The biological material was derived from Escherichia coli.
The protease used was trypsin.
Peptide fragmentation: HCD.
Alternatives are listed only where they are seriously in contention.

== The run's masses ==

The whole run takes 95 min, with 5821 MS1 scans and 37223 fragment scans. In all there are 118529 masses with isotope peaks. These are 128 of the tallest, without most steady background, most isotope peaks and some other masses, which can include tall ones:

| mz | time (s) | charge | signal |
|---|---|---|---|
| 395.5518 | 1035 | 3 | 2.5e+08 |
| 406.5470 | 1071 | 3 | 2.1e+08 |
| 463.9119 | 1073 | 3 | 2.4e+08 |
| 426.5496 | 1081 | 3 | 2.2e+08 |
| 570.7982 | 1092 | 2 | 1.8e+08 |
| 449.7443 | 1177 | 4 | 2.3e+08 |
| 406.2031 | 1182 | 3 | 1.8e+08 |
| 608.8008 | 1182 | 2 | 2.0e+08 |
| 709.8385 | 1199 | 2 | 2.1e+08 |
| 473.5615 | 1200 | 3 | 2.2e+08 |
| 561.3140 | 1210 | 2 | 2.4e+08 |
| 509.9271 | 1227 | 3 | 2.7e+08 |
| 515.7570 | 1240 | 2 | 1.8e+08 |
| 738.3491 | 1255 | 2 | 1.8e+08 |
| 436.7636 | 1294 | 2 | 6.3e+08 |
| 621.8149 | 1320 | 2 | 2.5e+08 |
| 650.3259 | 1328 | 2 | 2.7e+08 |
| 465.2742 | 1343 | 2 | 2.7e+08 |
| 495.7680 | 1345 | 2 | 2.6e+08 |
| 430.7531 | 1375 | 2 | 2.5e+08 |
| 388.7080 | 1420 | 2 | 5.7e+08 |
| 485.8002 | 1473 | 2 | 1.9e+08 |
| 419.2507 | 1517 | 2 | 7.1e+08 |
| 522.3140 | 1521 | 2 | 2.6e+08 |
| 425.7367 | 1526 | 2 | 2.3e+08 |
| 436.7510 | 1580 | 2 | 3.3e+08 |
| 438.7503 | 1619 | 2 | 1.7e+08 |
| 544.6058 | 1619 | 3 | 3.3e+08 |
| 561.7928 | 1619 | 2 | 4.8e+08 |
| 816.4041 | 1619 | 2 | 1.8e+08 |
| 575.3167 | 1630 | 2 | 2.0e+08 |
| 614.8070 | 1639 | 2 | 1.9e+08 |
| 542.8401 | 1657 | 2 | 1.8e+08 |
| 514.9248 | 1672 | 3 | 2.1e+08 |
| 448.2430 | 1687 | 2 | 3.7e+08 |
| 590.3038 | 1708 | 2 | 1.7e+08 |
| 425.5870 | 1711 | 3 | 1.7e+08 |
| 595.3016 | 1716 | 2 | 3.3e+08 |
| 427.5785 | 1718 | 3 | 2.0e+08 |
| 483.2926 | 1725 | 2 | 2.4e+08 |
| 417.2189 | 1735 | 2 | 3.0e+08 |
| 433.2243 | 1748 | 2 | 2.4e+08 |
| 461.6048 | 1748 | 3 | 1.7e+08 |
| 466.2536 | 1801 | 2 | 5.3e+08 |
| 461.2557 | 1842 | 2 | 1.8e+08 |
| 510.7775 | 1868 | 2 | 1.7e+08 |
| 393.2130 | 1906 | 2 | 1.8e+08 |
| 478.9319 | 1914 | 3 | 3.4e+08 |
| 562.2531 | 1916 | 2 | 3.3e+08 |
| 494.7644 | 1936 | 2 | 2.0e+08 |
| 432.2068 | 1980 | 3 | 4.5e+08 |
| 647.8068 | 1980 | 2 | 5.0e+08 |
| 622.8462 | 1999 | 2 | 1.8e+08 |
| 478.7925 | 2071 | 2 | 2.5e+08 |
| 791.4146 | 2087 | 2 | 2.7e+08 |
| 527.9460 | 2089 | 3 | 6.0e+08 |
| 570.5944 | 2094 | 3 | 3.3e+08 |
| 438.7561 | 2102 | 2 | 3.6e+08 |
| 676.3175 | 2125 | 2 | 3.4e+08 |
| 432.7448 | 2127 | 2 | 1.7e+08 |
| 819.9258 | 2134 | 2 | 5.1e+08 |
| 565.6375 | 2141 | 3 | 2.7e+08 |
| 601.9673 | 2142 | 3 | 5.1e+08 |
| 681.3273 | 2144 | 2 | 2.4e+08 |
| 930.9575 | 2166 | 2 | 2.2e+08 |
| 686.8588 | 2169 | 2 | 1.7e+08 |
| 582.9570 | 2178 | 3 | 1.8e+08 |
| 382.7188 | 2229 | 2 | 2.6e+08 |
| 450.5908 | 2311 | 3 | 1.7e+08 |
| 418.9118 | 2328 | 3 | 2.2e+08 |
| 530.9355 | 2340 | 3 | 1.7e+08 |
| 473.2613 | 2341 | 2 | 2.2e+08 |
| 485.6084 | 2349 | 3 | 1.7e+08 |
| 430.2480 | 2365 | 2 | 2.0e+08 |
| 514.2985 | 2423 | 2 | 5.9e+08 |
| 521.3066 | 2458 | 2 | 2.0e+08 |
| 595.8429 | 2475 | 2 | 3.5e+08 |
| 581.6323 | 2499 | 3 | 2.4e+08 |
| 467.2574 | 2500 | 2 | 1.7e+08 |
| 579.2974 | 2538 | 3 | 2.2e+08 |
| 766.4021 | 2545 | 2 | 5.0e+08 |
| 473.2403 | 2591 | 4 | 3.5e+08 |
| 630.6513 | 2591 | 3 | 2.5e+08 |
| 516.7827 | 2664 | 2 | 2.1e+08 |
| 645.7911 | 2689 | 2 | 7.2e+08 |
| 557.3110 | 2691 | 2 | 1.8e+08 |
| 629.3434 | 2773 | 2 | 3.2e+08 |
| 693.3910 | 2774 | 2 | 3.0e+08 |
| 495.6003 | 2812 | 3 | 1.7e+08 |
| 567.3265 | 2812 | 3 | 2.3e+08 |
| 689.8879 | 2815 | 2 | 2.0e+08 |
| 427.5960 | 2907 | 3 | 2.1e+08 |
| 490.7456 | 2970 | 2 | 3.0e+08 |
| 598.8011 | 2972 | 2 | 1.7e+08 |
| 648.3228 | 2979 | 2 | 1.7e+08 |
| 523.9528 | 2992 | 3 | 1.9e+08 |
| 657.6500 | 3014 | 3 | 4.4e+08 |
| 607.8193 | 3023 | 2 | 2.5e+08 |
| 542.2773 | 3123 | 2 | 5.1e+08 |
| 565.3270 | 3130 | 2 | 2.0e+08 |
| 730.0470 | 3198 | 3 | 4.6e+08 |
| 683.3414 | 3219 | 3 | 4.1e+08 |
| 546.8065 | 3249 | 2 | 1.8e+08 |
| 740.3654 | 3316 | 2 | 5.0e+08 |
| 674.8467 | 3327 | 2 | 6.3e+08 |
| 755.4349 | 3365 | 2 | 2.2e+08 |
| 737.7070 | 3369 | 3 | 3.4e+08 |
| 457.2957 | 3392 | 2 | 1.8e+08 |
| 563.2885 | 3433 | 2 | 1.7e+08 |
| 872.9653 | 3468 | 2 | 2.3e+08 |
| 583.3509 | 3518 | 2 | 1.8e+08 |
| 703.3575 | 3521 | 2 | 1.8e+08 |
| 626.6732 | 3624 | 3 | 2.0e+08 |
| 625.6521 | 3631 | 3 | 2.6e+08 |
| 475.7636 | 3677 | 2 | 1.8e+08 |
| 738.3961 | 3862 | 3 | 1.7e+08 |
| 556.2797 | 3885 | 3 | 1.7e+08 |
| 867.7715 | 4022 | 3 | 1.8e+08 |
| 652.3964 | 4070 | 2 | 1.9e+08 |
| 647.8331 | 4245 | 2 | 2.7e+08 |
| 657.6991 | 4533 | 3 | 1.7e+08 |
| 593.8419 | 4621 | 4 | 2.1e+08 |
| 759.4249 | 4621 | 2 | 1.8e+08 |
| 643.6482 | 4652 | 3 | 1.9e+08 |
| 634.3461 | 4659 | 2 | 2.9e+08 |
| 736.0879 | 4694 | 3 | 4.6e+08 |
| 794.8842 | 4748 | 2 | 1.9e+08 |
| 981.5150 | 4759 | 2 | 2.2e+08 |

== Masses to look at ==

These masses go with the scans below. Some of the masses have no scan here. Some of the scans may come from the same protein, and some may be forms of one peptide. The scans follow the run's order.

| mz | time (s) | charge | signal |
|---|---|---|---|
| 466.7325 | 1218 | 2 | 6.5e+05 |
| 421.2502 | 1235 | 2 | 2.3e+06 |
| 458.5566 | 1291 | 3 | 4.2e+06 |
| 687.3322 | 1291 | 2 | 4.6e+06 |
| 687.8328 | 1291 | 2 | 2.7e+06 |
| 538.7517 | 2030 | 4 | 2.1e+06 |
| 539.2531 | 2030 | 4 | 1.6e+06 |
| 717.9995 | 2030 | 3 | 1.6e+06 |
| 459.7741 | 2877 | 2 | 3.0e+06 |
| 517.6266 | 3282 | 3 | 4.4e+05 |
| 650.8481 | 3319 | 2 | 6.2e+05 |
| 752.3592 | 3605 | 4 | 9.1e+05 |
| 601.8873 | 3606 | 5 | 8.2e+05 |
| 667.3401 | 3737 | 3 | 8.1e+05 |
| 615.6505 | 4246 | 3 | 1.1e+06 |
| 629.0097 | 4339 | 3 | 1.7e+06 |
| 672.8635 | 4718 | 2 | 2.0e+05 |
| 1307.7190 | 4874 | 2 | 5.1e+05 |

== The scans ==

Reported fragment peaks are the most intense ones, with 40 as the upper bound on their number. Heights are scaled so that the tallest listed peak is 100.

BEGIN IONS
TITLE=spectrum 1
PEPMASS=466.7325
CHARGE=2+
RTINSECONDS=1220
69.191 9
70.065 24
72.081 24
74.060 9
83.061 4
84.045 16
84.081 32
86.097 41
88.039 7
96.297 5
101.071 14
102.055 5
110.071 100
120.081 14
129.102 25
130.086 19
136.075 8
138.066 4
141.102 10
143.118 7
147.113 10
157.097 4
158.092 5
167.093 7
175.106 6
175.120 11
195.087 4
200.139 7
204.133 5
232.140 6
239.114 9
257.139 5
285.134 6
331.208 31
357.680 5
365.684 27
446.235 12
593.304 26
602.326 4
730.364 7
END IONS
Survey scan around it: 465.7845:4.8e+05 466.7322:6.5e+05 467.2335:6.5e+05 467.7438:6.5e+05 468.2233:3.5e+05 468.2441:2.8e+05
Peptide call: TTHFDVGR
Confidence: 99%
Next best: none found
Fragment ions:
- 72.081: V immonium
- 74.060: a1
- 88.039: D immonium
- 110.071: H immonium
- 120.081: F immonium
- 129.102: internal VG-CO
- 157.097: internal VG
- 158.092: y1-NH3
- 175.106: a2
- 175.120: y1
- 232.140: y2
- 239.114: internal TH
- 257.139: internal HF-CO
- 285.134: internal HF
- 331.208: y3
- 365.684: y6++
- 446.235: y4
- 593.304: y5
- 730.364: y6

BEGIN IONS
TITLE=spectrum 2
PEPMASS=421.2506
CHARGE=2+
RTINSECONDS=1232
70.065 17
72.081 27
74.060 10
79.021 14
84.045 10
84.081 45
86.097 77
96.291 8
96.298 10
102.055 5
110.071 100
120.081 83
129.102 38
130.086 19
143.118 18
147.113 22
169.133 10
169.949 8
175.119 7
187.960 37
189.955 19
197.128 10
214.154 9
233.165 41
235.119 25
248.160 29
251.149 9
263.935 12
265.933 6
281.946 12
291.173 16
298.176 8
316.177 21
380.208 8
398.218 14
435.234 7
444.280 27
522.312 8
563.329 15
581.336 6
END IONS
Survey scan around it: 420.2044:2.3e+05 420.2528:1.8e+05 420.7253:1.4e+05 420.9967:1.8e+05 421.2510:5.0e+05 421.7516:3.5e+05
Peptide call: FIHPVTK
Confidence: 60%
Next best: none found
Fragment ions:
- 70.065: P immonium
- 72.081: V immonium
- 74.060: T immonium
- 84.081: K-NH3 immonium
- 86.097: L/I immonium
- 110.071: H immonium
- 120.081: F immonium
- 129.102: y1-H2O
- 130.086: y1-NH3
- 147.113: y1
- 169.133: internal PV-CO
- 197.128: internal PV
- 233.165: a2
- 235.119: internal HP
- 248.160: y2
- 251.149: internal IH
- 291.173: y5++
- 298.176: internal PVT
- 380.208: b3-H2O
- 398.218: b3
- 435.234: internal HPVT
- 444.280: y4
- 563.329: y5-H2O
- 581.336: y5

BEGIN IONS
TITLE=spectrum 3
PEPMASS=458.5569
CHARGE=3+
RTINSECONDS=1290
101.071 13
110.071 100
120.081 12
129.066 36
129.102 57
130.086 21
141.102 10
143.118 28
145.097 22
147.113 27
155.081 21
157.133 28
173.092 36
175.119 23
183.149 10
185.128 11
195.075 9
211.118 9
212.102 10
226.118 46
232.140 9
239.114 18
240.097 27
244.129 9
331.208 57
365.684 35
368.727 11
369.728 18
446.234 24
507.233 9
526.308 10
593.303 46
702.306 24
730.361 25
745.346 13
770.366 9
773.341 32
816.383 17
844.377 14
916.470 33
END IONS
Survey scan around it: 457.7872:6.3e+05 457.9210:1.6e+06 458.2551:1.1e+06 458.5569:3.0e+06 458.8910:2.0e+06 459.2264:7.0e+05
Against scan 1, this peptide measures about 441.20 Da heavier. Recurring here: that scan's y1, y2, y3, y4, y5, y6 and y6++.
Peptide call: QQANTTHFDVGR
Confidence: 99%
Next best: none found
Fragment ions:
- 101.071: a1
- 110.071: H immonium
- 120.081: F immonium
- 175.119: y1
- 232.140: y2
- 239.114: b2-H2O
- 240.097: b2-NH3
- 331.208: y3
- 365.684: y6++
- 446.234: y4
- 593.303: y5
- 730.361: y6

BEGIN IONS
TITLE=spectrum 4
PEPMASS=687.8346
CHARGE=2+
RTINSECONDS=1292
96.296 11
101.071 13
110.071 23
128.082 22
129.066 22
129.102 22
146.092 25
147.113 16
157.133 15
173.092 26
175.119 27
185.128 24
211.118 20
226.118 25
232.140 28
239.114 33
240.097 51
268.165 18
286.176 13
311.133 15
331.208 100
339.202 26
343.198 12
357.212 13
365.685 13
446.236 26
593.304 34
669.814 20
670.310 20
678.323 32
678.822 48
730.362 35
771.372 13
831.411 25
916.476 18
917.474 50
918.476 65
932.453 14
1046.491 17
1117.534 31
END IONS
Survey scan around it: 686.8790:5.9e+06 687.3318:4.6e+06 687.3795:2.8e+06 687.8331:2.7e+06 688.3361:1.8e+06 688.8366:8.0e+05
Peptide call: QQANTTHFDVGR with an M+1 precursor
Confidence: 99%
Next best: none found
Fragment ions:
- 101.071: a1
- 110.071: H immonium
- 175.119: y1
- 232.140: y2
- 239.114: b2-H2O
- 240.097: b2-NH3
- 311.133: b3-NH3
- 331.208: y3
- 365.685: y6++
- 446.236: y4
- 593.304: y5
- 678.323: precursor-H2O++
- 678.822: precursor-NH3++
- 730.362: y6
- 831.411: y7
- 932.453: y8
- 1046.491: y9
- 1117.534: y10

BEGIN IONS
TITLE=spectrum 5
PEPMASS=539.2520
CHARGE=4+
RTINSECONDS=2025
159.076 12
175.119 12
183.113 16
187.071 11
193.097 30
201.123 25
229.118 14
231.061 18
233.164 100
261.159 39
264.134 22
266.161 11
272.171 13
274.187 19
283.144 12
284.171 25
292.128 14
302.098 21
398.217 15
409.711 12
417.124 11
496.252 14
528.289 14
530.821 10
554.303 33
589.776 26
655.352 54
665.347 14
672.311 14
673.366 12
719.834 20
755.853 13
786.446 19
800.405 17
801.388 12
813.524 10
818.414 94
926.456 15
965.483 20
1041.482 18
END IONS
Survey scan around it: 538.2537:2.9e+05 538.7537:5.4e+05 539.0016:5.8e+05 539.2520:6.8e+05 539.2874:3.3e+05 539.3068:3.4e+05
Peptide call: LDDADIAPYHDNFHQQPR with an M+2 precursor
Confidence: 99%
Next best: none found
Fragment ions:
- 175.119: y1
- 201.123: a2
- 229.118: b2
- 272.171: y2
- 528.289: y4
- 589.776: y9++
- 665.347: y5
- 719.834: y11++
- 926.456: y7
- 1041.482: y8

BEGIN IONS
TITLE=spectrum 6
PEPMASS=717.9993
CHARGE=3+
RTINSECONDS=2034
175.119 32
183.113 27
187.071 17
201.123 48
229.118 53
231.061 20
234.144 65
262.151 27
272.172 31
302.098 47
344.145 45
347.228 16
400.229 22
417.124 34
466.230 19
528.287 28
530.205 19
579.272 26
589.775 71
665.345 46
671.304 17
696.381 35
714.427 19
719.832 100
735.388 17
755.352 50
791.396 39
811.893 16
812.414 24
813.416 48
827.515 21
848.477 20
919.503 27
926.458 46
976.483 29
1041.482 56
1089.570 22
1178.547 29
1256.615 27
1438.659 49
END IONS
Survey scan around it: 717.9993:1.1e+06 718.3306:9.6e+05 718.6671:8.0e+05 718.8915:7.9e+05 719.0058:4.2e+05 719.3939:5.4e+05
Peptide call: LDDADIAPYHDNFHQQPR
Confidence: 99%
Next best: none found
Fragment ions:
- 175.119: y1
- 187.071: internal DA
- 201.123: a2
- 229.118: b2
- 231.061: internal DD
- 272.172: y2
- 302.098: internal DDA
- 344.145: b3
- 400.229: y3
- 417.124: internal DDAD
- 528.287: y4
- 530.205: b5
- 589.775: y9++
- 665.345: y5
- 671.304: y10++
- 719.832: y11++
- 755.352: y12++
- 811.893: y13++
- 812.414: y6
- 926.458: y7
- 1041.482: y8
- 1178.547: y9
- 1438.659: y11

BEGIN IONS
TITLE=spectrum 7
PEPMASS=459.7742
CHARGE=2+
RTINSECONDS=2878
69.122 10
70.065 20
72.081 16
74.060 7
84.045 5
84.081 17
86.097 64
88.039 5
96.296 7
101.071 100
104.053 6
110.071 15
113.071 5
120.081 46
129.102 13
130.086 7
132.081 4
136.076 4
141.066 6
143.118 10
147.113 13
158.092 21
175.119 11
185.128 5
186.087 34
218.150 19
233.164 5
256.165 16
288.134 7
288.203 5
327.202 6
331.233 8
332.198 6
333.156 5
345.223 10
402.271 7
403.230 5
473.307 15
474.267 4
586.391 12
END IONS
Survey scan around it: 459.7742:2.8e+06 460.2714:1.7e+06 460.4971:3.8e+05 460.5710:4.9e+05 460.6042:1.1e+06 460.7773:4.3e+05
Peptide call: QFGIKTPK
Confidence: 30%
Next best: none found
Fragment ions:
- 70.065: P immonium
- 74.060: T immonium
- 84.045: Q-NH3 immonium
- 84.081: K-NH3 immonium
- 86.097: L/I immonium
- 101.071: a1
- 120.081: F immonium
- 129.102: y1-H2O
- 130.086: y1-NH3
- 147.113: y1
- 327.202: y3-H2O
- 333.156: b3
- 473.307: y4
- 586.391: y5

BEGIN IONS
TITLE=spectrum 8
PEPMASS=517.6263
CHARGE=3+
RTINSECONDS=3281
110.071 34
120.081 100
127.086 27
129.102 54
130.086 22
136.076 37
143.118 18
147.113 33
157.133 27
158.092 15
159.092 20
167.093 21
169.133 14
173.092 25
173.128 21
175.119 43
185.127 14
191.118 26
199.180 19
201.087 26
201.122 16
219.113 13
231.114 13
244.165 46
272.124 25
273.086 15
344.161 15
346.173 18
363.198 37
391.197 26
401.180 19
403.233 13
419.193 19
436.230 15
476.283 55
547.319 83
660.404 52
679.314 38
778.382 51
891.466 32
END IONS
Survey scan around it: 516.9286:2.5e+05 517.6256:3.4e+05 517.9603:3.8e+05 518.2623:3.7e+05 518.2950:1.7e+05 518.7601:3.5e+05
Peptide call: [Carbamidomethyl]-ALGHAGDVLLAISTR
Confidence: 35%
Next best: ALGH[Carbamidomethyl]AGDVLLAISTR, 35%
The site of the modification is ambiguous.
Fragment ions, taking the likeliest candidate:
- 110.071: H immonium
- 158.092: y1-NH3
- 175.119: y1
- 272.124: internal GDV
- 346.173: y3-NH3
- 363.198: y3
- 436.230: b4
- 476.283: y4
- 547.319: y5
- 660.404: y6
- 679.314: b7
- 778.382: b8
- 891.466: b9

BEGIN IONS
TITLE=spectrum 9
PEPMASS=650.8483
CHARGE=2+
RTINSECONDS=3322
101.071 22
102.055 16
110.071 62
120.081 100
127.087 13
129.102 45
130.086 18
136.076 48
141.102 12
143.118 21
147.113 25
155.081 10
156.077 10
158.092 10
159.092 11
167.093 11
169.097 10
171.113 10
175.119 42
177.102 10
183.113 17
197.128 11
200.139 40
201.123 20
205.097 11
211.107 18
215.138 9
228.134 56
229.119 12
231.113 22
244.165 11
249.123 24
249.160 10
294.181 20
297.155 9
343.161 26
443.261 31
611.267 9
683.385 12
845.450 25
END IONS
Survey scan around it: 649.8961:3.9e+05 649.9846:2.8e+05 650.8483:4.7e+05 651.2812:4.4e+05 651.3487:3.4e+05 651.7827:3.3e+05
Peptide call: NLDLPGFTPAQK
Confidence: 90%
Next best: none found
Fragment ions:
- 101.071: Q immonium
- 120.081: F immonium
- 129.102: y1-H2O
- 130.086: y1-NH3
- 147.113: y1
- 200.139: a2
- 211.107: b2-NH3
- 228.134: b2
- 297.155: internal PAQ
- 343.161: b3
- 443.261: y4
- 845.450: y8

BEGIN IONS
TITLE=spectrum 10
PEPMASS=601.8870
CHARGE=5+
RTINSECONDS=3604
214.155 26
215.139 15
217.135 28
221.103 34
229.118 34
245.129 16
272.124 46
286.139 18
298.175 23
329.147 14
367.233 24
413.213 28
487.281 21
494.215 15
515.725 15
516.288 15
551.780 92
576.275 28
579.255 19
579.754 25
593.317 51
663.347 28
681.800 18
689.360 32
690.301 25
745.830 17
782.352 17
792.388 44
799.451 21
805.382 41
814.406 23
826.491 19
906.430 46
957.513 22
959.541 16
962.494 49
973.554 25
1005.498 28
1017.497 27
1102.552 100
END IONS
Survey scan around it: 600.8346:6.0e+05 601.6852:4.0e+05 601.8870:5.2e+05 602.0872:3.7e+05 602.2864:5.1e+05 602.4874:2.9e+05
Peptide call: QWHETLHDQFGQYFAVDNVLYHEK with an M+1 precursor
Confidence: 60%
Next best: none found
Fragment ions:
- 286.139: internal AVD
- 329.147: internal VDN
- 413.213: y3
- 515.725: b8-NH3++
- 576.275: y4
- 579.255: b9-H2O++
- 579.754: b9-NH3++
- 681.800: b11-NH3++
- 689.360: y5
- 690.301: b11++
- 745.830: b12-NH3++
- 906.430: y15-H2O++
- 1017.497: y8

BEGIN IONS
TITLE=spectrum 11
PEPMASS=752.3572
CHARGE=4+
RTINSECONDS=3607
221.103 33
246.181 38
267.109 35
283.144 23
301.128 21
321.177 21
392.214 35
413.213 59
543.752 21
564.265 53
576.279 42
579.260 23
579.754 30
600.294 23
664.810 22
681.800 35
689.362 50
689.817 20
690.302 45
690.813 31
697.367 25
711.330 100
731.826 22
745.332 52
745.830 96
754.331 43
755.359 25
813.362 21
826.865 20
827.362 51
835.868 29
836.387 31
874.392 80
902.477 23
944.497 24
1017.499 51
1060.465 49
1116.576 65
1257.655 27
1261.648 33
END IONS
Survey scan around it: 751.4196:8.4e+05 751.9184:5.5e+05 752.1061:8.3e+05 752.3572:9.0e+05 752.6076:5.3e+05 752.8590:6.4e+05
Peptide call: QWHETLHDQFGQYFAVDNVLYHEK with an M+2 precursor
Confidence: 90%
Next best: none found
Fragment ions:
- 267.109: internal HE
- 301.128: internal YH
- 413.213: y3
- 576.279: y4
- 579.260: b9-H2O++
- 579.754: b9-NH3++
- 681.800: b11-NH3++
- 689.362: y5
- 690.302: b11++
- 745.332: b12-H2O++
- 745.830: b12-NH3++
- 754.331: b12++
- 826.865: b13-H2O++
- 827.362: b13-NH3++
- 835.868: b13++
- 902.477: y7
- 1017.499: y8
- 1116.576: y9

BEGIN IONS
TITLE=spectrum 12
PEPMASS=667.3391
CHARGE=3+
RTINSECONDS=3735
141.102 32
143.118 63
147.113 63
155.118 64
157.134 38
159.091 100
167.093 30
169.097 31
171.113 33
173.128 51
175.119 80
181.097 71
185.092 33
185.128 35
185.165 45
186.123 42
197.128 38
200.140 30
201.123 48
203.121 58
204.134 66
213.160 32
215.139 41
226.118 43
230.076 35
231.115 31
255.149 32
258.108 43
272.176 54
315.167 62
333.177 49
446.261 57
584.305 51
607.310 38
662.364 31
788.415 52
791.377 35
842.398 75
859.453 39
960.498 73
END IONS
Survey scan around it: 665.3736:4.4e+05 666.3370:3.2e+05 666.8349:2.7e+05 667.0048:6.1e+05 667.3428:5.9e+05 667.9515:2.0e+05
Peptide call: DKSLYMTTVTADNILEGK with an M+1 precursor
Confidence: 90%
Next best: none found
Fragment ions:
- 147.113: y1
- 167.093: y3++
- 186.123: y2-H2O
- 204.134: y2
- 226.118: b2-H2O
- 315.167: y3-H2O
- 333.177: y3
- 446.261: y4
- 607.310: b5
- 788.415: y7
- 859.453: y8
- 960.498: y9

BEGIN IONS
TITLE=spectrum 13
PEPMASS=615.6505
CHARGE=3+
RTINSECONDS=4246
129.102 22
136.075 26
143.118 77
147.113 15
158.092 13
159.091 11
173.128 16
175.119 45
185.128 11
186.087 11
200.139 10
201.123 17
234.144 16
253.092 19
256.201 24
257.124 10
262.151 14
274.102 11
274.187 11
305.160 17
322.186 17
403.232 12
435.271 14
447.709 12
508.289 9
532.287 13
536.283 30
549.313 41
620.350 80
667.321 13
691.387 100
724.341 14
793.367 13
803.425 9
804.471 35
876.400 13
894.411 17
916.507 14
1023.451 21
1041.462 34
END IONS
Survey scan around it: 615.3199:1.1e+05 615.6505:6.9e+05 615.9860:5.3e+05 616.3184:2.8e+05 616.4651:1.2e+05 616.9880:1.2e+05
Peptide call: [Carbamidomethyl]-ILDHMGSTELAANLFR
Confidence: 65%
Next best: ILDH[Carbamidomethyl]MGSTELAANLFR, 5%
The site of the modification is ambiguous.
Fragment ions, taking the likeliest candidate:
- 143.118: a1
- 158.092: y1-NH3
- 175.119: y1
- 185.128: internal LA
- 186.087: internal AN
- 253.092: internal DH
- 256.201: a2
- 257.124: internal AAN
- 305.160: y2-NH3
- 322.186: y2
- 435.271: y3
- 447.709: b8-H2O++
- 508.289: a4
- 532.287: y4-NH3
- 536.283: b4
- 549.313: y4
- 620.350: y5
- 667.321: b5
- 691.387: y6
- 724.341: b6
- 793.367: b7-H2O
- 804.471: y7
- 894.411: b8-H2O
- 1023.451: b9-H2O
- 1041.462: b9

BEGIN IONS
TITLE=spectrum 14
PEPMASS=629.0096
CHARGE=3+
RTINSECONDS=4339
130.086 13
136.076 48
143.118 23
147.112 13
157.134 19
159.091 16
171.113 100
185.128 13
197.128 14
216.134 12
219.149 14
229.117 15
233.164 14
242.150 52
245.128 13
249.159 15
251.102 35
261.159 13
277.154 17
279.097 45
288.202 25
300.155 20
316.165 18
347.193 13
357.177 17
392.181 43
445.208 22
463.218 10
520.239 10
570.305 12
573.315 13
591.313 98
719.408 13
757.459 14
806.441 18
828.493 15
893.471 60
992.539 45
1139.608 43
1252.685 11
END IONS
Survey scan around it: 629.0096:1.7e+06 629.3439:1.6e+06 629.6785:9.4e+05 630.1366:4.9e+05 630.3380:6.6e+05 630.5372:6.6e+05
Peptide call: LGALDYLFVSSKPFAEK
Confidence: 99%
Next best: none found
Fragment ions:
- 130.086: y1-NH3
- 136.076: Y immonium
- 143.118: a2
- 147.112: y1
- 157.134: internal AL-CO
- 171.113: b2
- 185.128: internal AL
- 216.134: internal SK
- 229.117: internal LD
- 233.164: internal LF-CO
- 242.150: b3
- 245.128: internal PF
- 249.159: internal YL-CO
- 251.102: internal DY-CO
- 261.159: internal LF
- 277.154: internal YL
- 279.097: internal DY
- 300.155: internal ALD
- 316.165: internal PFA
- 347.193: y3
- 357.177: internal GALD
- 392.181: internal LDY
- 445.208: internal PFAE
- 463.218: internal ALDY
- 570.305: y10++
- 591.313: y5
- 719.408: y6
- 806.441: y7
- 893.471: b8
- 992.539: b9
- 1139.608: y10
- 1252.685: y11

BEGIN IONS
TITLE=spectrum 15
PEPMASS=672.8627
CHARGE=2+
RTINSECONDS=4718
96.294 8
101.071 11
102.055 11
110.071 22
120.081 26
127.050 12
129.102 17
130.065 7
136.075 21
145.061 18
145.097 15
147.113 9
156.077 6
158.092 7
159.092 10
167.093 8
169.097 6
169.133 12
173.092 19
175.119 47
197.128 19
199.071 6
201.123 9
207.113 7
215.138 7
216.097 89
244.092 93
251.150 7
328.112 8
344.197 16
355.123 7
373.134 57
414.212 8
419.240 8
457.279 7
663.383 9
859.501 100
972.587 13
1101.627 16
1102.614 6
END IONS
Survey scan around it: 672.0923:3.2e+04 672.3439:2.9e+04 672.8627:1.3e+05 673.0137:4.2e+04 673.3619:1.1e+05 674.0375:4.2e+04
Peptide call: [Carbamidomethyl]-DAEIPVFLLDR
Confidence: 55%
Next best: D[Carbamidomethyl]AEIPVFLLDR, 10%
The site of the modification is ambiguous.
Fragment ions, taking the likeliest candidate:
- 102.055: E immonium
- 120.081: F immonium
- 145.061: a1
- 158.092: y1-NH3
- 169.133: internal PV-CO
- 175.119: y1
- 197.128: internal PV
- 216.097: a2
- 244.092: b2
- 344.197: internal PVF
- 355.123: b3-H2O
- 373.134: b3
- 457.279: internal IPVF
- 663.383: y5
- 859.501: y7
- 972.587: y8
- 1101.627: y9

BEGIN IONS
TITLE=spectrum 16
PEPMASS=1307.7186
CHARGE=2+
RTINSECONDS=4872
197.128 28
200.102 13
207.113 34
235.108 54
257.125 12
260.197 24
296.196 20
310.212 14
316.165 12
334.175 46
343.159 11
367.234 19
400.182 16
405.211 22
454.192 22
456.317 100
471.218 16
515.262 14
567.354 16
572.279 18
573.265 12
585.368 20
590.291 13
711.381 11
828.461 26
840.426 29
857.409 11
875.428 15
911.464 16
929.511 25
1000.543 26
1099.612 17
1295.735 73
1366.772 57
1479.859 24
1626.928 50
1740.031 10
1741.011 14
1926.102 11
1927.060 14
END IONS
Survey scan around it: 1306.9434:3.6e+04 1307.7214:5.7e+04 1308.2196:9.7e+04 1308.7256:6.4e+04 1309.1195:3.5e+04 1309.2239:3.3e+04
Peptide call: SFVAQGVDAIFIAPVVATGWEPVLK
Confidence: 99%
Next best: none found
Fragment ions:
- 197.128: internal PV
- 200.102: internal AQ
- 207.113: a2
- 235.108: b2
- 257.125: internal AQG
- 260.197: y2
- 296.196: internal PVV
- 310.212: internal PVL
- 316.165: b3-H2O
- 334.175: b3
- 343.159: internal GVDA
- 367.234: internal APVV
- 400.182: internal QGVD
- 405.211: b4
- 456.317: y4
- 515.262: b5-H2O
- 567.354: y5-H2O
- 572.279: b6-H2O
- 573.265: b6-NH3
- 585.368: y5
- 590.291: b6
- 828.461: y7
- 857.409: b9-H2O
- 875.428: b9
- 929.511: y8
- 1000.543: y9
- 1099.612: y10
- 1295.735: y12
- 1366.772: y13
- 1479.859: y14
- 1626.928: y15
- 1740.031: y16

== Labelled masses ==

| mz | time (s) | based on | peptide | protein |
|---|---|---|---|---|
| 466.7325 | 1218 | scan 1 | TTHFDVGR | dinD |
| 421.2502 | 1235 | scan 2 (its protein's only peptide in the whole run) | FIHPVTK (uncertain) | nrfC, if the peptide is right (rests on one peptide) |
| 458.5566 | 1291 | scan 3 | QQANTTHFDVGR | dinD |
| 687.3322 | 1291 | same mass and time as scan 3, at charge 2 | QQANTTHFDVGR | dinD |
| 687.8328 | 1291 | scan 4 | QQANTTHFDVGR with an M+1 precursor | dinD |
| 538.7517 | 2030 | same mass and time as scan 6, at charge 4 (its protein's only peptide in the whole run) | LDDADIAPYHDNFHQQPR | rhaD (rests on one peptide) |
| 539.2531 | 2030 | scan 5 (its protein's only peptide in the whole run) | LDDADIAPYHDNFHQQPR with an M+2 precursor | rhaD (rests on one peptide) |
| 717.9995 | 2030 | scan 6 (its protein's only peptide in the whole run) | LDDADIAPYHDNFHQQPR | rhaD (rests on one peptide) |
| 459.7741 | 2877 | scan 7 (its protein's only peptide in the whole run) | QFGIKTPK (only a guess) | wcaD, if the peptide is right (rests on one peptide) |
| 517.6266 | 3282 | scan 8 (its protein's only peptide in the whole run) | [Carbamidomethyl]-ALGHAGDVLLAISTR (only a guess) | diaA, if the peptide is right (rests on one peptide) |
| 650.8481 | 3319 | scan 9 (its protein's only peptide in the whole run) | NLDLPGFTPAQK | gppA (rests on one peptide) |
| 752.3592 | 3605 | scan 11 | QWHETLHDQFGQYFAVDNVLYHEK with an M+2 precursor | speE |
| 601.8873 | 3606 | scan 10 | QWHETLHDQFGQYFAVDNVLYHEK with an M+1 precursor (uncertain) | speE, if the peptide is right |
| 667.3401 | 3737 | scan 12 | DKSLYMTTVTADNILEGK with an M+1 precursor | ytfQ |
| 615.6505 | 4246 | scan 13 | [Carbamidomethyl]-ILDHMGSTELAANLFR (uncertain) | dinD, if the peptide is right |
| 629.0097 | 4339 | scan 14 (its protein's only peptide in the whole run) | LGALDYLFVSSKPFAEK | argP (rests on one peptide) |
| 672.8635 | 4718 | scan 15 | [Carbamidomethyl]-DAEIPVFLLDR (uncertain) | ytfQ, if the peptide is right |
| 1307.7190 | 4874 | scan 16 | SFVAQGVDAIFIAPVVATGWEPVLK | ytfQ |

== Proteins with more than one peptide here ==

- Scans 1, 3 and 4: 2 peptides of DNA damage-inducible protein D (dinD, P23840). These scans cover residues 226-237 of its 274 residues. Scan 13 may belong here too.
- Scans 12 and 16: 2 peptides of Galactofuranose-binding protein YtfQ (ytfQ, P39325). These scans cover residues 74-98 and 118-135 of its 318 residues. Scan 15 may belong here too.